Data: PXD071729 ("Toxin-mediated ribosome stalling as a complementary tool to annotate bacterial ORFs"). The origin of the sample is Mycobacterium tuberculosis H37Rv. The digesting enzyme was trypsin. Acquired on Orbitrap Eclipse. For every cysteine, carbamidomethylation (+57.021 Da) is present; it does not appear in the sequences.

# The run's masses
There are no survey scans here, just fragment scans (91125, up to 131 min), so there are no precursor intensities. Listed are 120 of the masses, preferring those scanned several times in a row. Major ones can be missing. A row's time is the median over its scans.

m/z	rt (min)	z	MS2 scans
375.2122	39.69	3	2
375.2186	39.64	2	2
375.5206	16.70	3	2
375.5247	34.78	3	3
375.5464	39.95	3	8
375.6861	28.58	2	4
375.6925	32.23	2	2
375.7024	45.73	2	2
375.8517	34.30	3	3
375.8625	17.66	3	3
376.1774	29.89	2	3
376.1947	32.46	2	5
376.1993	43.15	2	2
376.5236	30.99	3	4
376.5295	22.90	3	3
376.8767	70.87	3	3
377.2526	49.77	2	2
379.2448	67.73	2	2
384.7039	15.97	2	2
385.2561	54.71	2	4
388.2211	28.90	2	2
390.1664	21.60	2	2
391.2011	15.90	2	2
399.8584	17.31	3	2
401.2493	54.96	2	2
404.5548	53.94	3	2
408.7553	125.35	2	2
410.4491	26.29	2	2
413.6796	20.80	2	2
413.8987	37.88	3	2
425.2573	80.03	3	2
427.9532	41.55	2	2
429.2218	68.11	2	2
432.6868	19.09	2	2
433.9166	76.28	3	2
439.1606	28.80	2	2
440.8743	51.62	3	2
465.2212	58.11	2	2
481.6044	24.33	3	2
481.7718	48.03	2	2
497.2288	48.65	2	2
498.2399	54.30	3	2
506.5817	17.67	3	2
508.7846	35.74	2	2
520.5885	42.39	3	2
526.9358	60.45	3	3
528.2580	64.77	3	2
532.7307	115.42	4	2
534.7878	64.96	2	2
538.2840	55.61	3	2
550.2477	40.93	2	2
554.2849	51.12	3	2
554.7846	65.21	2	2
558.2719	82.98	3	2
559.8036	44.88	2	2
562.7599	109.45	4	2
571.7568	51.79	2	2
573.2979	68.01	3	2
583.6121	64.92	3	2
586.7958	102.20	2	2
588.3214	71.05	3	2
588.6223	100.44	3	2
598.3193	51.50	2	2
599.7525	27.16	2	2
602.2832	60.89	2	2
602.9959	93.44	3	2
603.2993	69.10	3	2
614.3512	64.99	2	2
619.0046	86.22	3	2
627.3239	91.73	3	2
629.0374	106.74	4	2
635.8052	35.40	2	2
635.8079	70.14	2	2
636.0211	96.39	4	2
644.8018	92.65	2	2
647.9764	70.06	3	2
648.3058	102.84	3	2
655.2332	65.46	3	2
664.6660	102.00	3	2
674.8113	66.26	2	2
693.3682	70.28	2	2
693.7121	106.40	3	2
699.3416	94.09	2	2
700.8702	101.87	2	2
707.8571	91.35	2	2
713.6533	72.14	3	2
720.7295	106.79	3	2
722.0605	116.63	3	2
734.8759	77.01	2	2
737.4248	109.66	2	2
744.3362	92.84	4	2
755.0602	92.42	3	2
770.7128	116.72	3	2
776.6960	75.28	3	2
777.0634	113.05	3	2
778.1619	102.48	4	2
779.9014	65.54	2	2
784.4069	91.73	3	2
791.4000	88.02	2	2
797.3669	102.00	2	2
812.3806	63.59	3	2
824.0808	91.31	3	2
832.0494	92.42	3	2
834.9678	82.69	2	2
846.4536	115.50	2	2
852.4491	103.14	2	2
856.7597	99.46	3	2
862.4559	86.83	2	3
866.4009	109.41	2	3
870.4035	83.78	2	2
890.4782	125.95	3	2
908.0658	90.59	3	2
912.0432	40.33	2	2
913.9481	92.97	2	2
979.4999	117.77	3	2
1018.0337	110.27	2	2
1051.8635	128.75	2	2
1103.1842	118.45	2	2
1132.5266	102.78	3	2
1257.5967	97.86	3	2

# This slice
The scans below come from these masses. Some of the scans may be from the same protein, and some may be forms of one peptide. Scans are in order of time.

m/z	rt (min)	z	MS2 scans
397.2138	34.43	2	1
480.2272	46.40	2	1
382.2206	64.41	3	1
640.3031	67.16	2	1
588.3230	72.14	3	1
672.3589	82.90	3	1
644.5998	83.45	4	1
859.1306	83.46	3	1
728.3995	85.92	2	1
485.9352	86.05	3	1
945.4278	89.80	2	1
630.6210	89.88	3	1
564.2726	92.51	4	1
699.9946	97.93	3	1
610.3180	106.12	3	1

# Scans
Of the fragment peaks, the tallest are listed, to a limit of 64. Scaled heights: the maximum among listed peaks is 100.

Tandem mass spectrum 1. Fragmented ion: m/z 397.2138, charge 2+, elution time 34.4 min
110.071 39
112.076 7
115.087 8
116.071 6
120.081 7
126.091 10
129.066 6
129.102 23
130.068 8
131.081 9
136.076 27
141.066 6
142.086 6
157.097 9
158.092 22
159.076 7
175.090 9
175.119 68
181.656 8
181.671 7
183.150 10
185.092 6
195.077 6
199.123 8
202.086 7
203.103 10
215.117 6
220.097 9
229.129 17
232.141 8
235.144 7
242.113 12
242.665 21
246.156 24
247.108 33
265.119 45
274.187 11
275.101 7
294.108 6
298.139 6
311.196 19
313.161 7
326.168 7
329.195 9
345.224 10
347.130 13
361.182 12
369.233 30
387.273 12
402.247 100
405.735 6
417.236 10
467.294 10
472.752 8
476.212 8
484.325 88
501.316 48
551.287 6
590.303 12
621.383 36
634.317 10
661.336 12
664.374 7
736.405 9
Matched peaks:
y(1) +R: 175.12
y(2) +A: 246.16
y(3) +V: 345.22
y(4) +G: 402.25
y(5) +V: 501.32
y(6) +Y: 664.37
y(1)-NH3: 158.09
y(2)-NH3: 229.13
b(2)-H2O: 275.10
a(2): 265.12
immonium Y: 136.08
Hits:
1. EYVGVAR, confident
Likely co-fragmented peptide: AGTEPDHPLVR, charge 3, m/z 397.88; its peaks: b(2) 129.07, y(2) 274.19, y(3) 387.27, y(4) 484.33, y(5) 621.38, y(6) 736.41

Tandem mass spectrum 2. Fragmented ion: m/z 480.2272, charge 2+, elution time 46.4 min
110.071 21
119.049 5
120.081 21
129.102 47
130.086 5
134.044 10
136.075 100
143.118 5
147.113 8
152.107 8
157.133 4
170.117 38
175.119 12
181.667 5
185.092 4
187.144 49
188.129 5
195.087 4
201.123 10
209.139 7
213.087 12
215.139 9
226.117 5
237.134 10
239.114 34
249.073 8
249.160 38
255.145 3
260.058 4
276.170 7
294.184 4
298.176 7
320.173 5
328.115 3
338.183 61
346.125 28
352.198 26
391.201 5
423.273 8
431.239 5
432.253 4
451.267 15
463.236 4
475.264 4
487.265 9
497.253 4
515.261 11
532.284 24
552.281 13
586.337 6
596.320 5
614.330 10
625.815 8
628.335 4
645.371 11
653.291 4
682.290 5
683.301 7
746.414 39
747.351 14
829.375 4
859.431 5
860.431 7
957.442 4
Matched peaks:
y(1) +D: 134.04
y(2) +D: 249.07
y(3) +P: 346.13
y(6) +THV: 683.30
b(4): 515.26
b(5) +V: 614.33
y(3)-H2O: 328.12
b(4)-H2O: 497.25
b(5)-H2O: 596.32
a(2): 249.16
a(4): 487.27
a(5): 586.34
int. THV-H2O: 320.17
int. THV: 338.18
int. LTH: 352.20
int. LTHV: 451.27
immonium H: 110.07
immonium Y: 136.08
Hits:
1. YLTHVPDD, confident
Likely co-fragmented peptide: TITIGAAGTR, charge 2, m/z 480.78; its peaks: y(1) 175.12, b(2) 215.14, y(5) 475.26, y(6) 532.28, y(7) 645.37, y(8) 746.41

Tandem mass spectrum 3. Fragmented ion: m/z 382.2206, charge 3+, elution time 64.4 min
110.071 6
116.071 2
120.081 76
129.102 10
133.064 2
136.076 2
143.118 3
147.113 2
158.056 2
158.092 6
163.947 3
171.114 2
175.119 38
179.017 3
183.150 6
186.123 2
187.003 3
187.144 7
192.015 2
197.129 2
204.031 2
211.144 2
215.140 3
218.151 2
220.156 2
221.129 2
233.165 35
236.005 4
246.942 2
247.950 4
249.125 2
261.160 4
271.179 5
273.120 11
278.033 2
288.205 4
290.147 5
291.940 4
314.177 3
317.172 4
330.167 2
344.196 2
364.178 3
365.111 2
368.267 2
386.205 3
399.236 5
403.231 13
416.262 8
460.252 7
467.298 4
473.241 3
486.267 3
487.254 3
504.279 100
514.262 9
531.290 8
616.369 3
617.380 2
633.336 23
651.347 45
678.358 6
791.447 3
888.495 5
Matched peaks:
y(1) +R: 175.12
y(2) +L: 288.21
y(3) +Q: 416.26
y(4) +D: 531.29
y(5) +F: 678.36
y(6) +L: 791.45
y(7) +P: 888.50
b(5): 467.30
y(1)-NH3: 158.09
y(2)-NH3: 271.18
y(3)-NH3: 399.24
y(4)-NH3: 514.26
b(3)-H2O²⁺: 120.08
int. PLFD: 473.24
Hits:
1. AGKPLFDQLR, confident

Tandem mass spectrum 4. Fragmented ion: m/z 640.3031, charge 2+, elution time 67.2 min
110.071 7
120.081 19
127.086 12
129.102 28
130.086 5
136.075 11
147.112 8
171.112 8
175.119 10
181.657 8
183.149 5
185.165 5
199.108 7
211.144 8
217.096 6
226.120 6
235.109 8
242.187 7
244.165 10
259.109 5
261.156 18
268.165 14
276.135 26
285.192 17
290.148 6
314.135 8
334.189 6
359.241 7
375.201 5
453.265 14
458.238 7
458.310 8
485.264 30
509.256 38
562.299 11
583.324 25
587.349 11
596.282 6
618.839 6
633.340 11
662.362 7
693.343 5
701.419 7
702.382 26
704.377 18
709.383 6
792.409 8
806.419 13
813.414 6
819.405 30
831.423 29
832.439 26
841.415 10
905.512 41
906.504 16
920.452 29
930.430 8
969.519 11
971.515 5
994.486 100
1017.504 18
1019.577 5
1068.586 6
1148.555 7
Matched peaks:
y(1) +K: 147.11
y(6): 562.30
y(7) +A: 633.34
y(8) +A: 704.38
y(9) +D: 819.41
y(10) +T: 920.45
y(11) +P: 1017.50
y(11)²⁺: 509.26
y(1)-H2O: 129.10
y(1)-NH3: 130.09
a(2): 235.11
int. DPT: 314.14
immonium F: 120.08
Hits:
1. FDPTDAAMAAAAK, confident
Likely co-fragmented peptide: IPVHMVEVINK, charge 2, m/z 639.87; its peaks: b(2) 211.14, y(2) 261.16, y(6) 701.42, b(7) 806.42, y(8) 969.52, y(9) 1068.59

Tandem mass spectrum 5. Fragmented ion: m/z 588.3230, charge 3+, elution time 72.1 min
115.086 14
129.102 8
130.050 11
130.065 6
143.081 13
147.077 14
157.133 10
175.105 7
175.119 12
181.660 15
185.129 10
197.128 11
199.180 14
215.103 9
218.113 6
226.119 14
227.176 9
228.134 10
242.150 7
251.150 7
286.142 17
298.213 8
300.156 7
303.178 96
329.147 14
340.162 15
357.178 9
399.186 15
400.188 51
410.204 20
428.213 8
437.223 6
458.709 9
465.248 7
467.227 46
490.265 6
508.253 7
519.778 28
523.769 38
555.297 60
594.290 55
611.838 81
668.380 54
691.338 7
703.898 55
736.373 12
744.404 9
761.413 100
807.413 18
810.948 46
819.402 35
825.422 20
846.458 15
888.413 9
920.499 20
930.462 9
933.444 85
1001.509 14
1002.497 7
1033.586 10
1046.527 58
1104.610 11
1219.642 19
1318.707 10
Matched peaks:
y(1) +R: 175.12
y(2) +Q: 303.18
y(7): 825.42
y(9)²⁺ +GR: 519.78
y(10)²⁺ +A: 555.30
y(11)²⁺ +L: 611.84
y(12)²⁺ +L: 668.38
y(13)²⁺ +A: 703.90
y(14)²⁺ +D: 761.41
y(15)²⁺ +V: 810.95
y(16)²⁺ +A: 846.46
b(2) +AA: 143.08
b(3) +V: 242.15
b(4) +D: 357.18
b(5) +A: 428.21
y(7)-H2O: 807.41
b(5)-H2O: 410.20
a(2): 115.09
int. AL-CO: 157.13
int. AL: 185.13
int. PV: 197.13
int. LL-CO: 199.18
int. VD: 215.10
int. LL: 227.18
int. AVD: 286.14
int. ALL: 298.21
int. DAL: 300.16
Hits:
1. AAVDALLAGRPVNPDQR, confident

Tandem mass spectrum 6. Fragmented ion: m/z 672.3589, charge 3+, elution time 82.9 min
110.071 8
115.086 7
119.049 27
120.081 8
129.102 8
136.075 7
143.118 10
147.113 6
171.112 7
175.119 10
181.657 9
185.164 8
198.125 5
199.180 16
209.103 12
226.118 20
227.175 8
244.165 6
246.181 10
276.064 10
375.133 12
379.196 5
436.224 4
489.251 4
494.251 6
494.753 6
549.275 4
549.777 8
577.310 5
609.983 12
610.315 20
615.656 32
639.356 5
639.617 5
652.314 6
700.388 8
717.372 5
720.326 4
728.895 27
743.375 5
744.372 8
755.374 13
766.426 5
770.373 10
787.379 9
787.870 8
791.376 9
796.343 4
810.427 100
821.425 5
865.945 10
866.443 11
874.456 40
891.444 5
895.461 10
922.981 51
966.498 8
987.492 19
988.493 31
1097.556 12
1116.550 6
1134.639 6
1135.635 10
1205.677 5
Matched peaks:
y(7): 639.36
y(13)²⁺: 700.39
y(14)²⁺ +G: 728.90
y(15)²⁺ +Y: 810.43
y(16)²⁺ +Q: 874.46
y(17)²⁺ +P: 922.98
y(17)³⁺: 615.66
b(2) +AV: 171.11
y(16)-NH3²⁺: 865.95
b(4)-NH3: 379.20
a(2): 143.12
immonium F: 120.08
immonium Y: 136.08
y(16)-NH3²⁺ M+1: 866.44
Hits:
1. AVPQYGFRPNFVARPPAAG, fairly confident

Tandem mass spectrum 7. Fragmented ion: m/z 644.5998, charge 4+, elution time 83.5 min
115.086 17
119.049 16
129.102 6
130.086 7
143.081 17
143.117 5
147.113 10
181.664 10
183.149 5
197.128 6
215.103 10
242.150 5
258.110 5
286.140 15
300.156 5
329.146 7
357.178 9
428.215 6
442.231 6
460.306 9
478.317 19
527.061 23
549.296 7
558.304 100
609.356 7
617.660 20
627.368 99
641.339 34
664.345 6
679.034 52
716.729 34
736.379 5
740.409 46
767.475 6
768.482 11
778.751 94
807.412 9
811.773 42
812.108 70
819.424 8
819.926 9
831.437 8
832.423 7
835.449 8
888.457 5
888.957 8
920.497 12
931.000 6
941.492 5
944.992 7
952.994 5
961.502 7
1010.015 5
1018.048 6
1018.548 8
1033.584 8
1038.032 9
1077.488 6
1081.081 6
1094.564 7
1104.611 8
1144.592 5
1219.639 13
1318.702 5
Compared with scan 5, the neutral mass is about 812.42 Da heavier. Recurring here: that scan's b(2), b(3), b(4) and b(5). Moved by the same mass, divided by the ion's charge: scan 5's y(10)²⁺ to 961.50 (y(18)²⁺ here), y(11)²⁺ to 1018.05 (y(19)²⁺ here).
Matched peaks:
y(1) +K: 147.11
y(8): 831.44
y(10)²⁺ +QR: 558.30
y(12)²⁺ +PD: 664.35
y(15)²⁺ +PVN: 819.42
y(17)³⁺ +GR: 617.66
y(18)²⁺ +A: 961.50
y(18)³⁺: 641.34
y(19)²⁺ +L: 1018.05
y(19)³⁺: 679.03
y(20)³⁺ +L: 716.73
y(21)³⁺ +A: 740.41
y(22)³⁺ +D: 778.75
y(23)³⁺ +V: 811.77
y(24)³⁺ +A: 835.45
b(2) +AA: 143.08
b(3) +V: 242.15
b(4) +D: 357.18
b(5) +A: 428.22
y(1)-H2O: 129.10
y(1)-NH3: 130.09
y(10)-H2O²⁺: 549.30
y(16)-NH3²⁺: 888.96
y(18)-NH3²⁺: 952.99
a(2): 115.09
int. PV: 197.13
int. VD: 215.10
int. AVD: 286.14
int. DAL: 300.16
y(23)³⁺ M+1: 812.11
y(15)²⁺ M+1: 819.93
y(19)²⁺ M+1: 1018.55
Hits:
1. AAVDALLAGRPVNPDQRPSIGCGIK, confident

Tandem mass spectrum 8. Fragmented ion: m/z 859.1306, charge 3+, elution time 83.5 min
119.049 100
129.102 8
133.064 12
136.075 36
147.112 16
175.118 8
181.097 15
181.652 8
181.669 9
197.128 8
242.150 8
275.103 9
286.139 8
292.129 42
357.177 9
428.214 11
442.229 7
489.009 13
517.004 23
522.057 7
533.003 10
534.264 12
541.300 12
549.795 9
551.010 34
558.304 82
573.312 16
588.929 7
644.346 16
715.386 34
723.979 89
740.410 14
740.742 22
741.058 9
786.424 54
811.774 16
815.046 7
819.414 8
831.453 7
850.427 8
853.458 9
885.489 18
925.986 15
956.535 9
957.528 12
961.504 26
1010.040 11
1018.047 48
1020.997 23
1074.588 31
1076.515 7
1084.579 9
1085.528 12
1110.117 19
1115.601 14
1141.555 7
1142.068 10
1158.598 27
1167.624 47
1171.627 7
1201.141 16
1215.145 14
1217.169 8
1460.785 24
The same neutral mass as scan 7, in a different charge state and at about the same time. Recurring here: that scan's b(3), b(4), b(5), y(1), y(10)²⁺, y(18)²⁺, y(19)²⁺ and y(23)³⁺.
Matched peaks:
y(1) +K: 147.11
y(10): 1115.60
y(10)²⁺: 558.30
y(17)²⁺: 925.99
y(18)²⁺ +A: 961.50
y(19)²⁺ +L: 1018.05
y(20)²⁺ +L: 1074.59
y(21)²⁺ +A: 1110.12
y(22)²⁺ +D: 1167.62
y(23)²⁺ +V: 1217.17
y(23)³⁺: 811.77
b(3) +AAV: 242.15
b(4) +D: 357.18
b(5) +A: 428.21
b(6) +L: 541.30
b(15): 1460.79
b(23)²⁺: 1158.60
b(24)²⁺ +I: 1215.15
y(1)-H2O: 129.10
y(10)-NH3²⁺: 549.80
precursor-NH3³⁺: 853.46
int. PV: 197.13
int. AVD: 286.14
Hits:
1. AAVDALLAGRPVNPDQRPSIGCGIK, confident
Likely co-fragmented peptide: YQIEPALHDGDYSGAAVAAANGLNR, charge 3, m/z 858.42; its peaks: y(1) 175.12, b(2) 292.13, y(5) 573.31, y(6) 644.35, y(7) 715.39, y(8) 786.42, y(9) 885.49, y(12) 1084.58

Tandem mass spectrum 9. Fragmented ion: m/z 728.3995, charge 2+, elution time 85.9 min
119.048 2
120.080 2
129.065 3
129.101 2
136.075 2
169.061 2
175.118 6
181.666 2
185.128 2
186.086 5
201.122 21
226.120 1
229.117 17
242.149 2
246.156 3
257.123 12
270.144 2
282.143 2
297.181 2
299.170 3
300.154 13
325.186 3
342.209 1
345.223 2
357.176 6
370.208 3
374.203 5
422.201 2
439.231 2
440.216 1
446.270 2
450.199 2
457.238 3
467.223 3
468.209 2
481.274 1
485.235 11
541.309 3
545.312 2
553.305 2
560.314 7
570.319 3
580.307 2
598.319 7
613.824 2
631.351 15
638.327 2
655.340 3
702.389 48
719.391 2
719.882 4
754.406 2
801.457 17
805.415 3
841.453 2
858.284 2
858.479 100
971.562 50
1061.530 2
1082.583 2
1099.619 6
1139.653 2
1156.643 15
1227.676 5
Matched peaks:
y(1) +R: 175.12
y(2) +A: 246.16
y(3) +V: 345.22
y(4) +T: 446.27
y(5) +N: 560.31
y(6) +A: 631.35
y(7) +A: 702.39
y(8) +V: 801.46
y(9) +G: 858.48
y(10) +L: 971.56
y(11) +Q: 1099.62
y(12) +G: 1156.64
y(13) +A: 1227.68
b(2) +DL: 229.12
b(3) +A: 300.15
b(4) +G: 357.18
b(5) +Q: 485.24
b(6) +L: 598.32
b(7) +G: 655.34
b(8) +V: 754.41
y(9)-NH3: 841.45
y(11)-H2O²⁺: 541.31
b(3)-H2O: 282.14
b(5)-H2O: 467.22
b(5)-NH3: 468.21
b(6)-H2O: 580.31
a(2): 201.12
a(5): 457.24
precursor-H2O²⁺: 719.39
precursor-NH3²⁺: 719.88
int. AG: 129.07
int. LA: 185.13
int. GQ: 186.09
int. QL: 242.15
int. AGQ: 257.12
int. GQL: 299.17
int. LAGQ: 370.21
Hits:
1. DLAGQLGVAANTVAR, confident

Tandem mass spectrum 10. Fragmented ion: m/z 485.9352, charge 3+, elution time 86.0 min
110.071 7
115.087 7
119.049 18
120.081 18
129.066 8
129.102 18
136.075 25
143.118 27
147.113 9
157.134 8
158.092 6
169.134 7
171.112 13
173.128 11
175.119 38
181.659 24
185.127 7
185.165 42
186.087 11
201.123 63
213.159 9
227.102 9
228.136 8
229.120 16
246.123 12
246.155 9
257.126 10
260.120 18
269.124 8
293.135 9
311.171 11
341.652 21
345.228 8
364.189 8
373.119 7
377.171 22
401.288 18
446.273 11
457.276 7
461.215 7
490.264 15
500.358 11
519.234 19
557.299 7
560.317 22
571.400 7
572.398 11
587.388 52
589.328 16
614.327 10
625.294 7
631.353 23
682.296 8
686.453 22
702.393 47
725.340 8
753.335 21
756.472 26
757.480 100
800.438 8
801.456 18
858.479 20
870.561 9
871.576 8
Same neutral mass as scan 9, in a different charge state and at about the same time. Recurring here: that scan's y(2), y(3), y(4), y(5), y(6), y(7), y(8) and y(9).
Matched peaks:
y(1) +R: 175.12
y(2) +A: 246.16
y(3) +V: 345.23
y(4) +T: 446.27
y(5) +N: 560.32
y(6) +A: 631.35
y(7) +A: 702.39
y(8) +V: 801.46
y(9) +G: 858.48
b(2) +DL: 229.12
y(1)-NH3: 158.09
y(6)-NH3: 614.33
a(2): 201.12
int. GVA: 228.14
int. AGQ: 257.13
Hits:
1. DLAGQLGVAANTVAR, confident

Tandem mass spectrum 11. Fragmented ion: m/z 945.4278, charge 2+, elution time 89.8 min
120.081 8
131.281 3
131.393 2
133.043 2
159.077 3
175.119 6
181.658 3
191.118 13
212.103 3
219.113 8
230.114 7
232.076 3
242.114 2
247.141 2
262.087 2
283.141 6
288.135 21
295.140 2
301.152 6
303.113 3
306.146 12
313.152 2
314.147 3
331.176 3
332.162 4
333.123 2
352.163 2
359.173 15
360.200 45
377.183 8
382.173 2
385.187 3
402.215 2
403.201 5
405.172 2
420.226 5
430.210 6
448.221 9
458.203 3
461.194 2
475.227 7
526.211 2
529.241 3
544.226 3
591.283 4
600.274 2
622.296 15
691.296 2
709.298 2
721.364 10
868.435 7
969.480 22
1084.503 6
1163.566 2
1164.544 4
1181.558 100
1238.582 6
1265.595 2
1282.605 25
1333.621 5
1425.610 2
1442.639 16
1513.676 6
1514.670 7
Matched peaks:
y(1) +R: 175.12
y(3) +GQ: 360.20
y(4) +D: 475.23
y(5) +F: 622.30
y(6) +V: 721.36
y(7) +F: 868.44
y(8) +T: 969.48
y(9) +D: 1084.50
y(10) +P: 1181.56
y(10)²⁺: 591.28
y(11) +T: 1282.61
y(12) +C: 1442.64
y(13) +A: 1513.68
b(2) +AF: 219.11
b(3) +S: 306.15
b(4) +A: 377.18
b(5) +A: 448.22
b(7) +CT: 709.30
y(4)-NH3: 458.20
y(10)-NH3: 1164.54
y(12)-NH3: 1425.61
b(3)-H2O: 288.14
b(4)-H2O: 359.17
b(5)-H2O: 430.21
a(2): 191.12
a(5): 420.23
int. SA: 159.08
int. SAA-H2O: 212.10
int. SAA: 230.11
int. AC: 232.08
int. CT: 262.09
int. AAC: 303.11
int. ACT: 333.12
immonium F: 120.08
immonium C(cam): 133.04
y(13) M+1: 1514.67
Hits:
1. AFSAACTPDTFVFDGQR, confident

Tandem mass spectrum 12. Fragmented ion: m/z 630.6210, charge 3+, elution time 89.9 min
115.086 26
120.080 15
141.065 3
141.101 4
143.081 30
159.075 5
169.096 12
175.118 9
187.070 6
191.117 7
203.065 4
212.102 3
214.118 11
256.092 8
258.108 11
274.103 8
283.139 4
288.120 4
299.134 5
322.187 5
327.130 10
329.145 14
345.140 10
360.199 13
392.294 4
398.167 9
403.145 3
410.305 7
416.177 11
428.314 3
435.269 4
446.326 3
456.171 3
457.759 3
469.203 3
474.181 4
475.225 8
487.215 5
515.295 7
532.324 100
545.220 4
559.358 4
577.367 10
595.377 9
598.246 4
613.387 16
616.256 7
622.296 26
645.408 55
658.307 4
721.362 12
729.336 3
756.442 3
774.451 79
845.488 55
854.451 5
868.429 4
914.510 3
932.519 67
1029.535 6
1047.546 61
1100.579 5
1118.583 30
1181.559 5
Same neutral mass as scan 11, at another charge and at about the same time. Shared peaks include scan 11's y(1), y(3), y(4), y(5), y(6), y(7) and y(10).
Matched peaks:
y(1) +R: 175.12
y(3) +GQ: 360.20
y(4) +D: 475.23
y(5) +F: 622.30
y(6) +V: 721.36
y(7) +F: 868.43
y(10) +PDT: 1181.56
a(2): 191.12
immonium F: 120.08
Hits:
1. AFSAACTPDTFVFDGQR, fairly confident
Likely co-fragmented peptide: AAADSAELPLFR, charge 2, m/z 630.83; its peaks: b(2) 143.08, b(3) 214.12, y(2) 322.19, b(4) 329.15, b(5) 416.18, y(3) 435.27, b(6) 487.22, y(4) 532.32, b(7) 616.26, y(5) 645.41, b(8) 729.34, y(6) 774.45, y(7) 845.49, y(8) 932.52, y(9) 1047.55, y(10) 1118.58

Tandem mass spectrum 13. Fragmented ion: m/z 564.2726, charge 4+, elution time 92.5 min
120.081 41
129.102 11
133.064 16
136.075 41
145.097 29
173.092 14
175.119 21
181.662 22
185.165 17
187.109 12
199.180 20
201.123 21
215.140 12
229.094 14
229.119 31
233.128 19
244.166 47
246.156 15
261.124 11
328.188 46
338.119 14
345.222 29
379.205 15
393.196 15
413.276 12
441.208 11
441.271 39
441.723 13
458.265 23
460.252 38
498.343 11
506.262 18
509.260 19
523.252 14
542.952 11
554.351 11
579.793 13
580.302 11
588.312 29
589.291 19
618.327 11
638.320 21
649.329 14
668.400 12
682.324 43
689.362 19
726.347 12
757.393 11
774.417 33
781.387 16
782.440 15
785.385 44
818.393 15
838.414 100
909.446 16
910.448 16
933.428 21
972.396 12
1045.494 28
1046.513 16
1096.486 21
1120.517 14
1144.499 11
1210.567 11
Matched peaks:
y(1) +R: 175.12
y(2) +A: 246.16
y(3) +V: 345.22
y(4) +D: 460.25
y(5) +Q: 588.31
y(6) +T: 689.36
y(7) +E: 818.39
y(8) +D: 933.43
y(9) +Y: 1096.49
b(5): 638.32
b(6) +F: 785.39
b(6)²⁺: 393.20
b(7)²⁺ +P: 441.72
b(8) +Y: 1045.49
b(8)²⁺: 523.25
b(9)²⁺ +L: 579.79
y(12)-H2O²⁺: 726.35
a(6): 757.39
immonium F: 120.08
immonium Y: 136.08
Hits:
1. RHGWTFPYLYDETQDVAR, confident

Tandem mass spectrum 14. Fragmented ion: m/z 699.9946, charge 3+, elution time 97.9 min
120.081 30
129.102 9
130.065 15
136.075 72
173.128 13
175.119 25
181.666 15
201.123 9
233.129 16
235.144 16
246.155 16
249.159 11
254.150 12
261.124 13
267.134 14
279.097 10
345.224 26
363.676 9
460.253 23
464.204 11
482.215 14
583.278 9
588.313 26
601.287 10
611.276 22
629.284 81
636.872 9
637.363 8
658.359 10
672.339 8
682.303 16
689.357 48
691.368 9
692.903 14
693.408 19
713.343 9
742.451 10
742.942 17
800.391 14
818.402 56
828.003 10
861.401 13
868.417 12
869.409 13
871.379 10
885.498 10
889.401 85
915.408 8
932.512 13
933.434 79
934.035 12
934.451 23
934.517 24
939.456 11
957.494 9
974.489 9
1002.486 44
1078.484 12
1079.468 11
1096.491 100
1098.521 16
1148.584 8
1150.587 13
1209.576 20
Relative to scan 13, this peptide measures about 156.10 Da lighter. Shared peaks include that scan's y(2), y(3), y(4), y(5), y(6), y(7), y(8) and y(9). Moved by the same mass, divided by the ion's charge: that scan's b(5) to 482.22 (b(4) here), b(6) to 629.28 (b(5) here), b(7)²⁺ to 363.68 (b(6)²⁺ here), b(8) to 889.40 (b(7) here).
Matched peaks:
y(1) +R: 175.12
y(2) +A: 246.16
y(3) +V: 345.22
y(4) +D: 460.25
y(5) +Q: 588.31
y(6) +T: 689.36
y(7) +E: 818.40
y(8) +D: 933.43
y(9) +Y: 1096.49
y(10) +L: 1209.58
b(4): 482.22
b(5) +F: 629.28
b(6)²⁺ +P: 363.68
b(7) +Y: 889.40
b(8) +L: 1002.49
b(9)²⁺ +Y: 583.28
y(6)-NH3: 672.34
y(7)-H2O: 800.39
y(8)-H2O: 915.41
y(9)-H2O: 1078.48
y(9)-NH3: 1079.47
b(4)-H2O: 464.20
b(5)-H2O: 611.28
a(5): 601.29
a(7): 861.40
a(8): 974.49
int. PY-CO: 233.13
int. PY: 261.12
int. YD: 279.10
immonium F: 120.08
immonium Y: 136.08
Hits:
1. HGWTFPYLYDETQDVAR, confident

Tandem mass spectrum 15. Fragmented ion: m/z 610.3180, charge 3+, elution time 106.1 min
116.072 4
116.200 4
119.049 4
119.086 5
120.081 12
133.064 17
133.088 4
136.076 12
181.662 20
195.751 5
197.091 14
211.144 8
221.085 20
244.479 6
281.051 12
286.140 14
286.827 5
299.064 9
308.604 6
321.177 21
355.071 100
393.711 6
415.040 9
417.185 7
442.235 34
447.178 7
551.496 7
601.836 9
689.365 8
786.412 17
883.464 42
Matched peaks:
y(6): 689.37
y(7) +P: 786.41
y(7)²⁺: 393.71
y(8) +P: 883.46
y(8)²⁺: 442.24
b(3) +(+42.01)-TAA: 286.14
b(2)-H2O: 197.09
a(1): 116.07
immonium F: 120.08
Hits:
1. (+42.01)-TAALDFATLPPEINSAR, fairly confident

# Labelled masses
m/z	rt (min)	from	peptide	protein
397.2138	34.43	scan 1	EYVGVAR	Rv1152
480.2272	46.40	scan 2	YLTHVPDD	Rv1152
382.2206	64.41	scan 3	AGKPLFDQLR	Rv1152
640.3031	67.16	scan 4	FDPTDAAMAAAAK	Rv1152
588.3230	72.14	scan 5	AAVDALLAGRPVNPDQR	Conserved protein (P71990)
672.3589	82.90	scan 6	AVPQYGFRPNFVARPPAAG	PPE family protein (A0AAQ2Z3B2)
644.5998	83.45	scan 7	AAVDALLAGRPVNPDQRPSIGCGIK	Conserved protein (P71990)
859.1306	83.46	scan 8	AAVDALLAGRPVNPDQRPSIGCGIK	Conserved protein (P71990)
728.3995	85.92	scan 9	DLAGQLGVAANTVAR	Rv1152
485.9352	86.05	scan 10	DLAGQLGVAANTVAR	Rv1152
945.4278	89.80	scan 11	AFSAACTPDTFVFDGQR	Conserved protein (P71990)
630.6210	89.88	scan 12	AFSAACTPDTFVFDGQR	Conserved protein (P71990)
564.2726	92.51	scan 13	RHGWTFPYLYDETQDVAR	Conserved protein (P71990)
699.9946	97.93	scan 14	HGWTFPYLYDETQDVAR	Conserved protein (P71990)
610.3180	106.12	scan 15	(+42.01)-TAALDFATLPPEINSAR	PPE family protein (A0AAQ2Z3B2)

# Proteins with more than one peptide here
- Scans 1, 2, 3, 4, 9 and 10: 5 peptides of HTH-type transcriptional regulator Rv1152 (Rv1152, O06550). These scans cover residues 13-22, 45-59, 83-102 and 114-121 of its 121 residues.
- Scans 5, 7, 8, 11, 12, 13 and 14: 5 peptides of Conserved protein (Rv1732c, P71990). These scans cover residues 96-130 and 156-180 of its 182 residues.
- Scans 6 and 15: 2 peptides of PPE family protein (DKC2_1912, A0AAQ2Z3B2). These scans cover residues 2-18 and 385-403 of its 403 residues.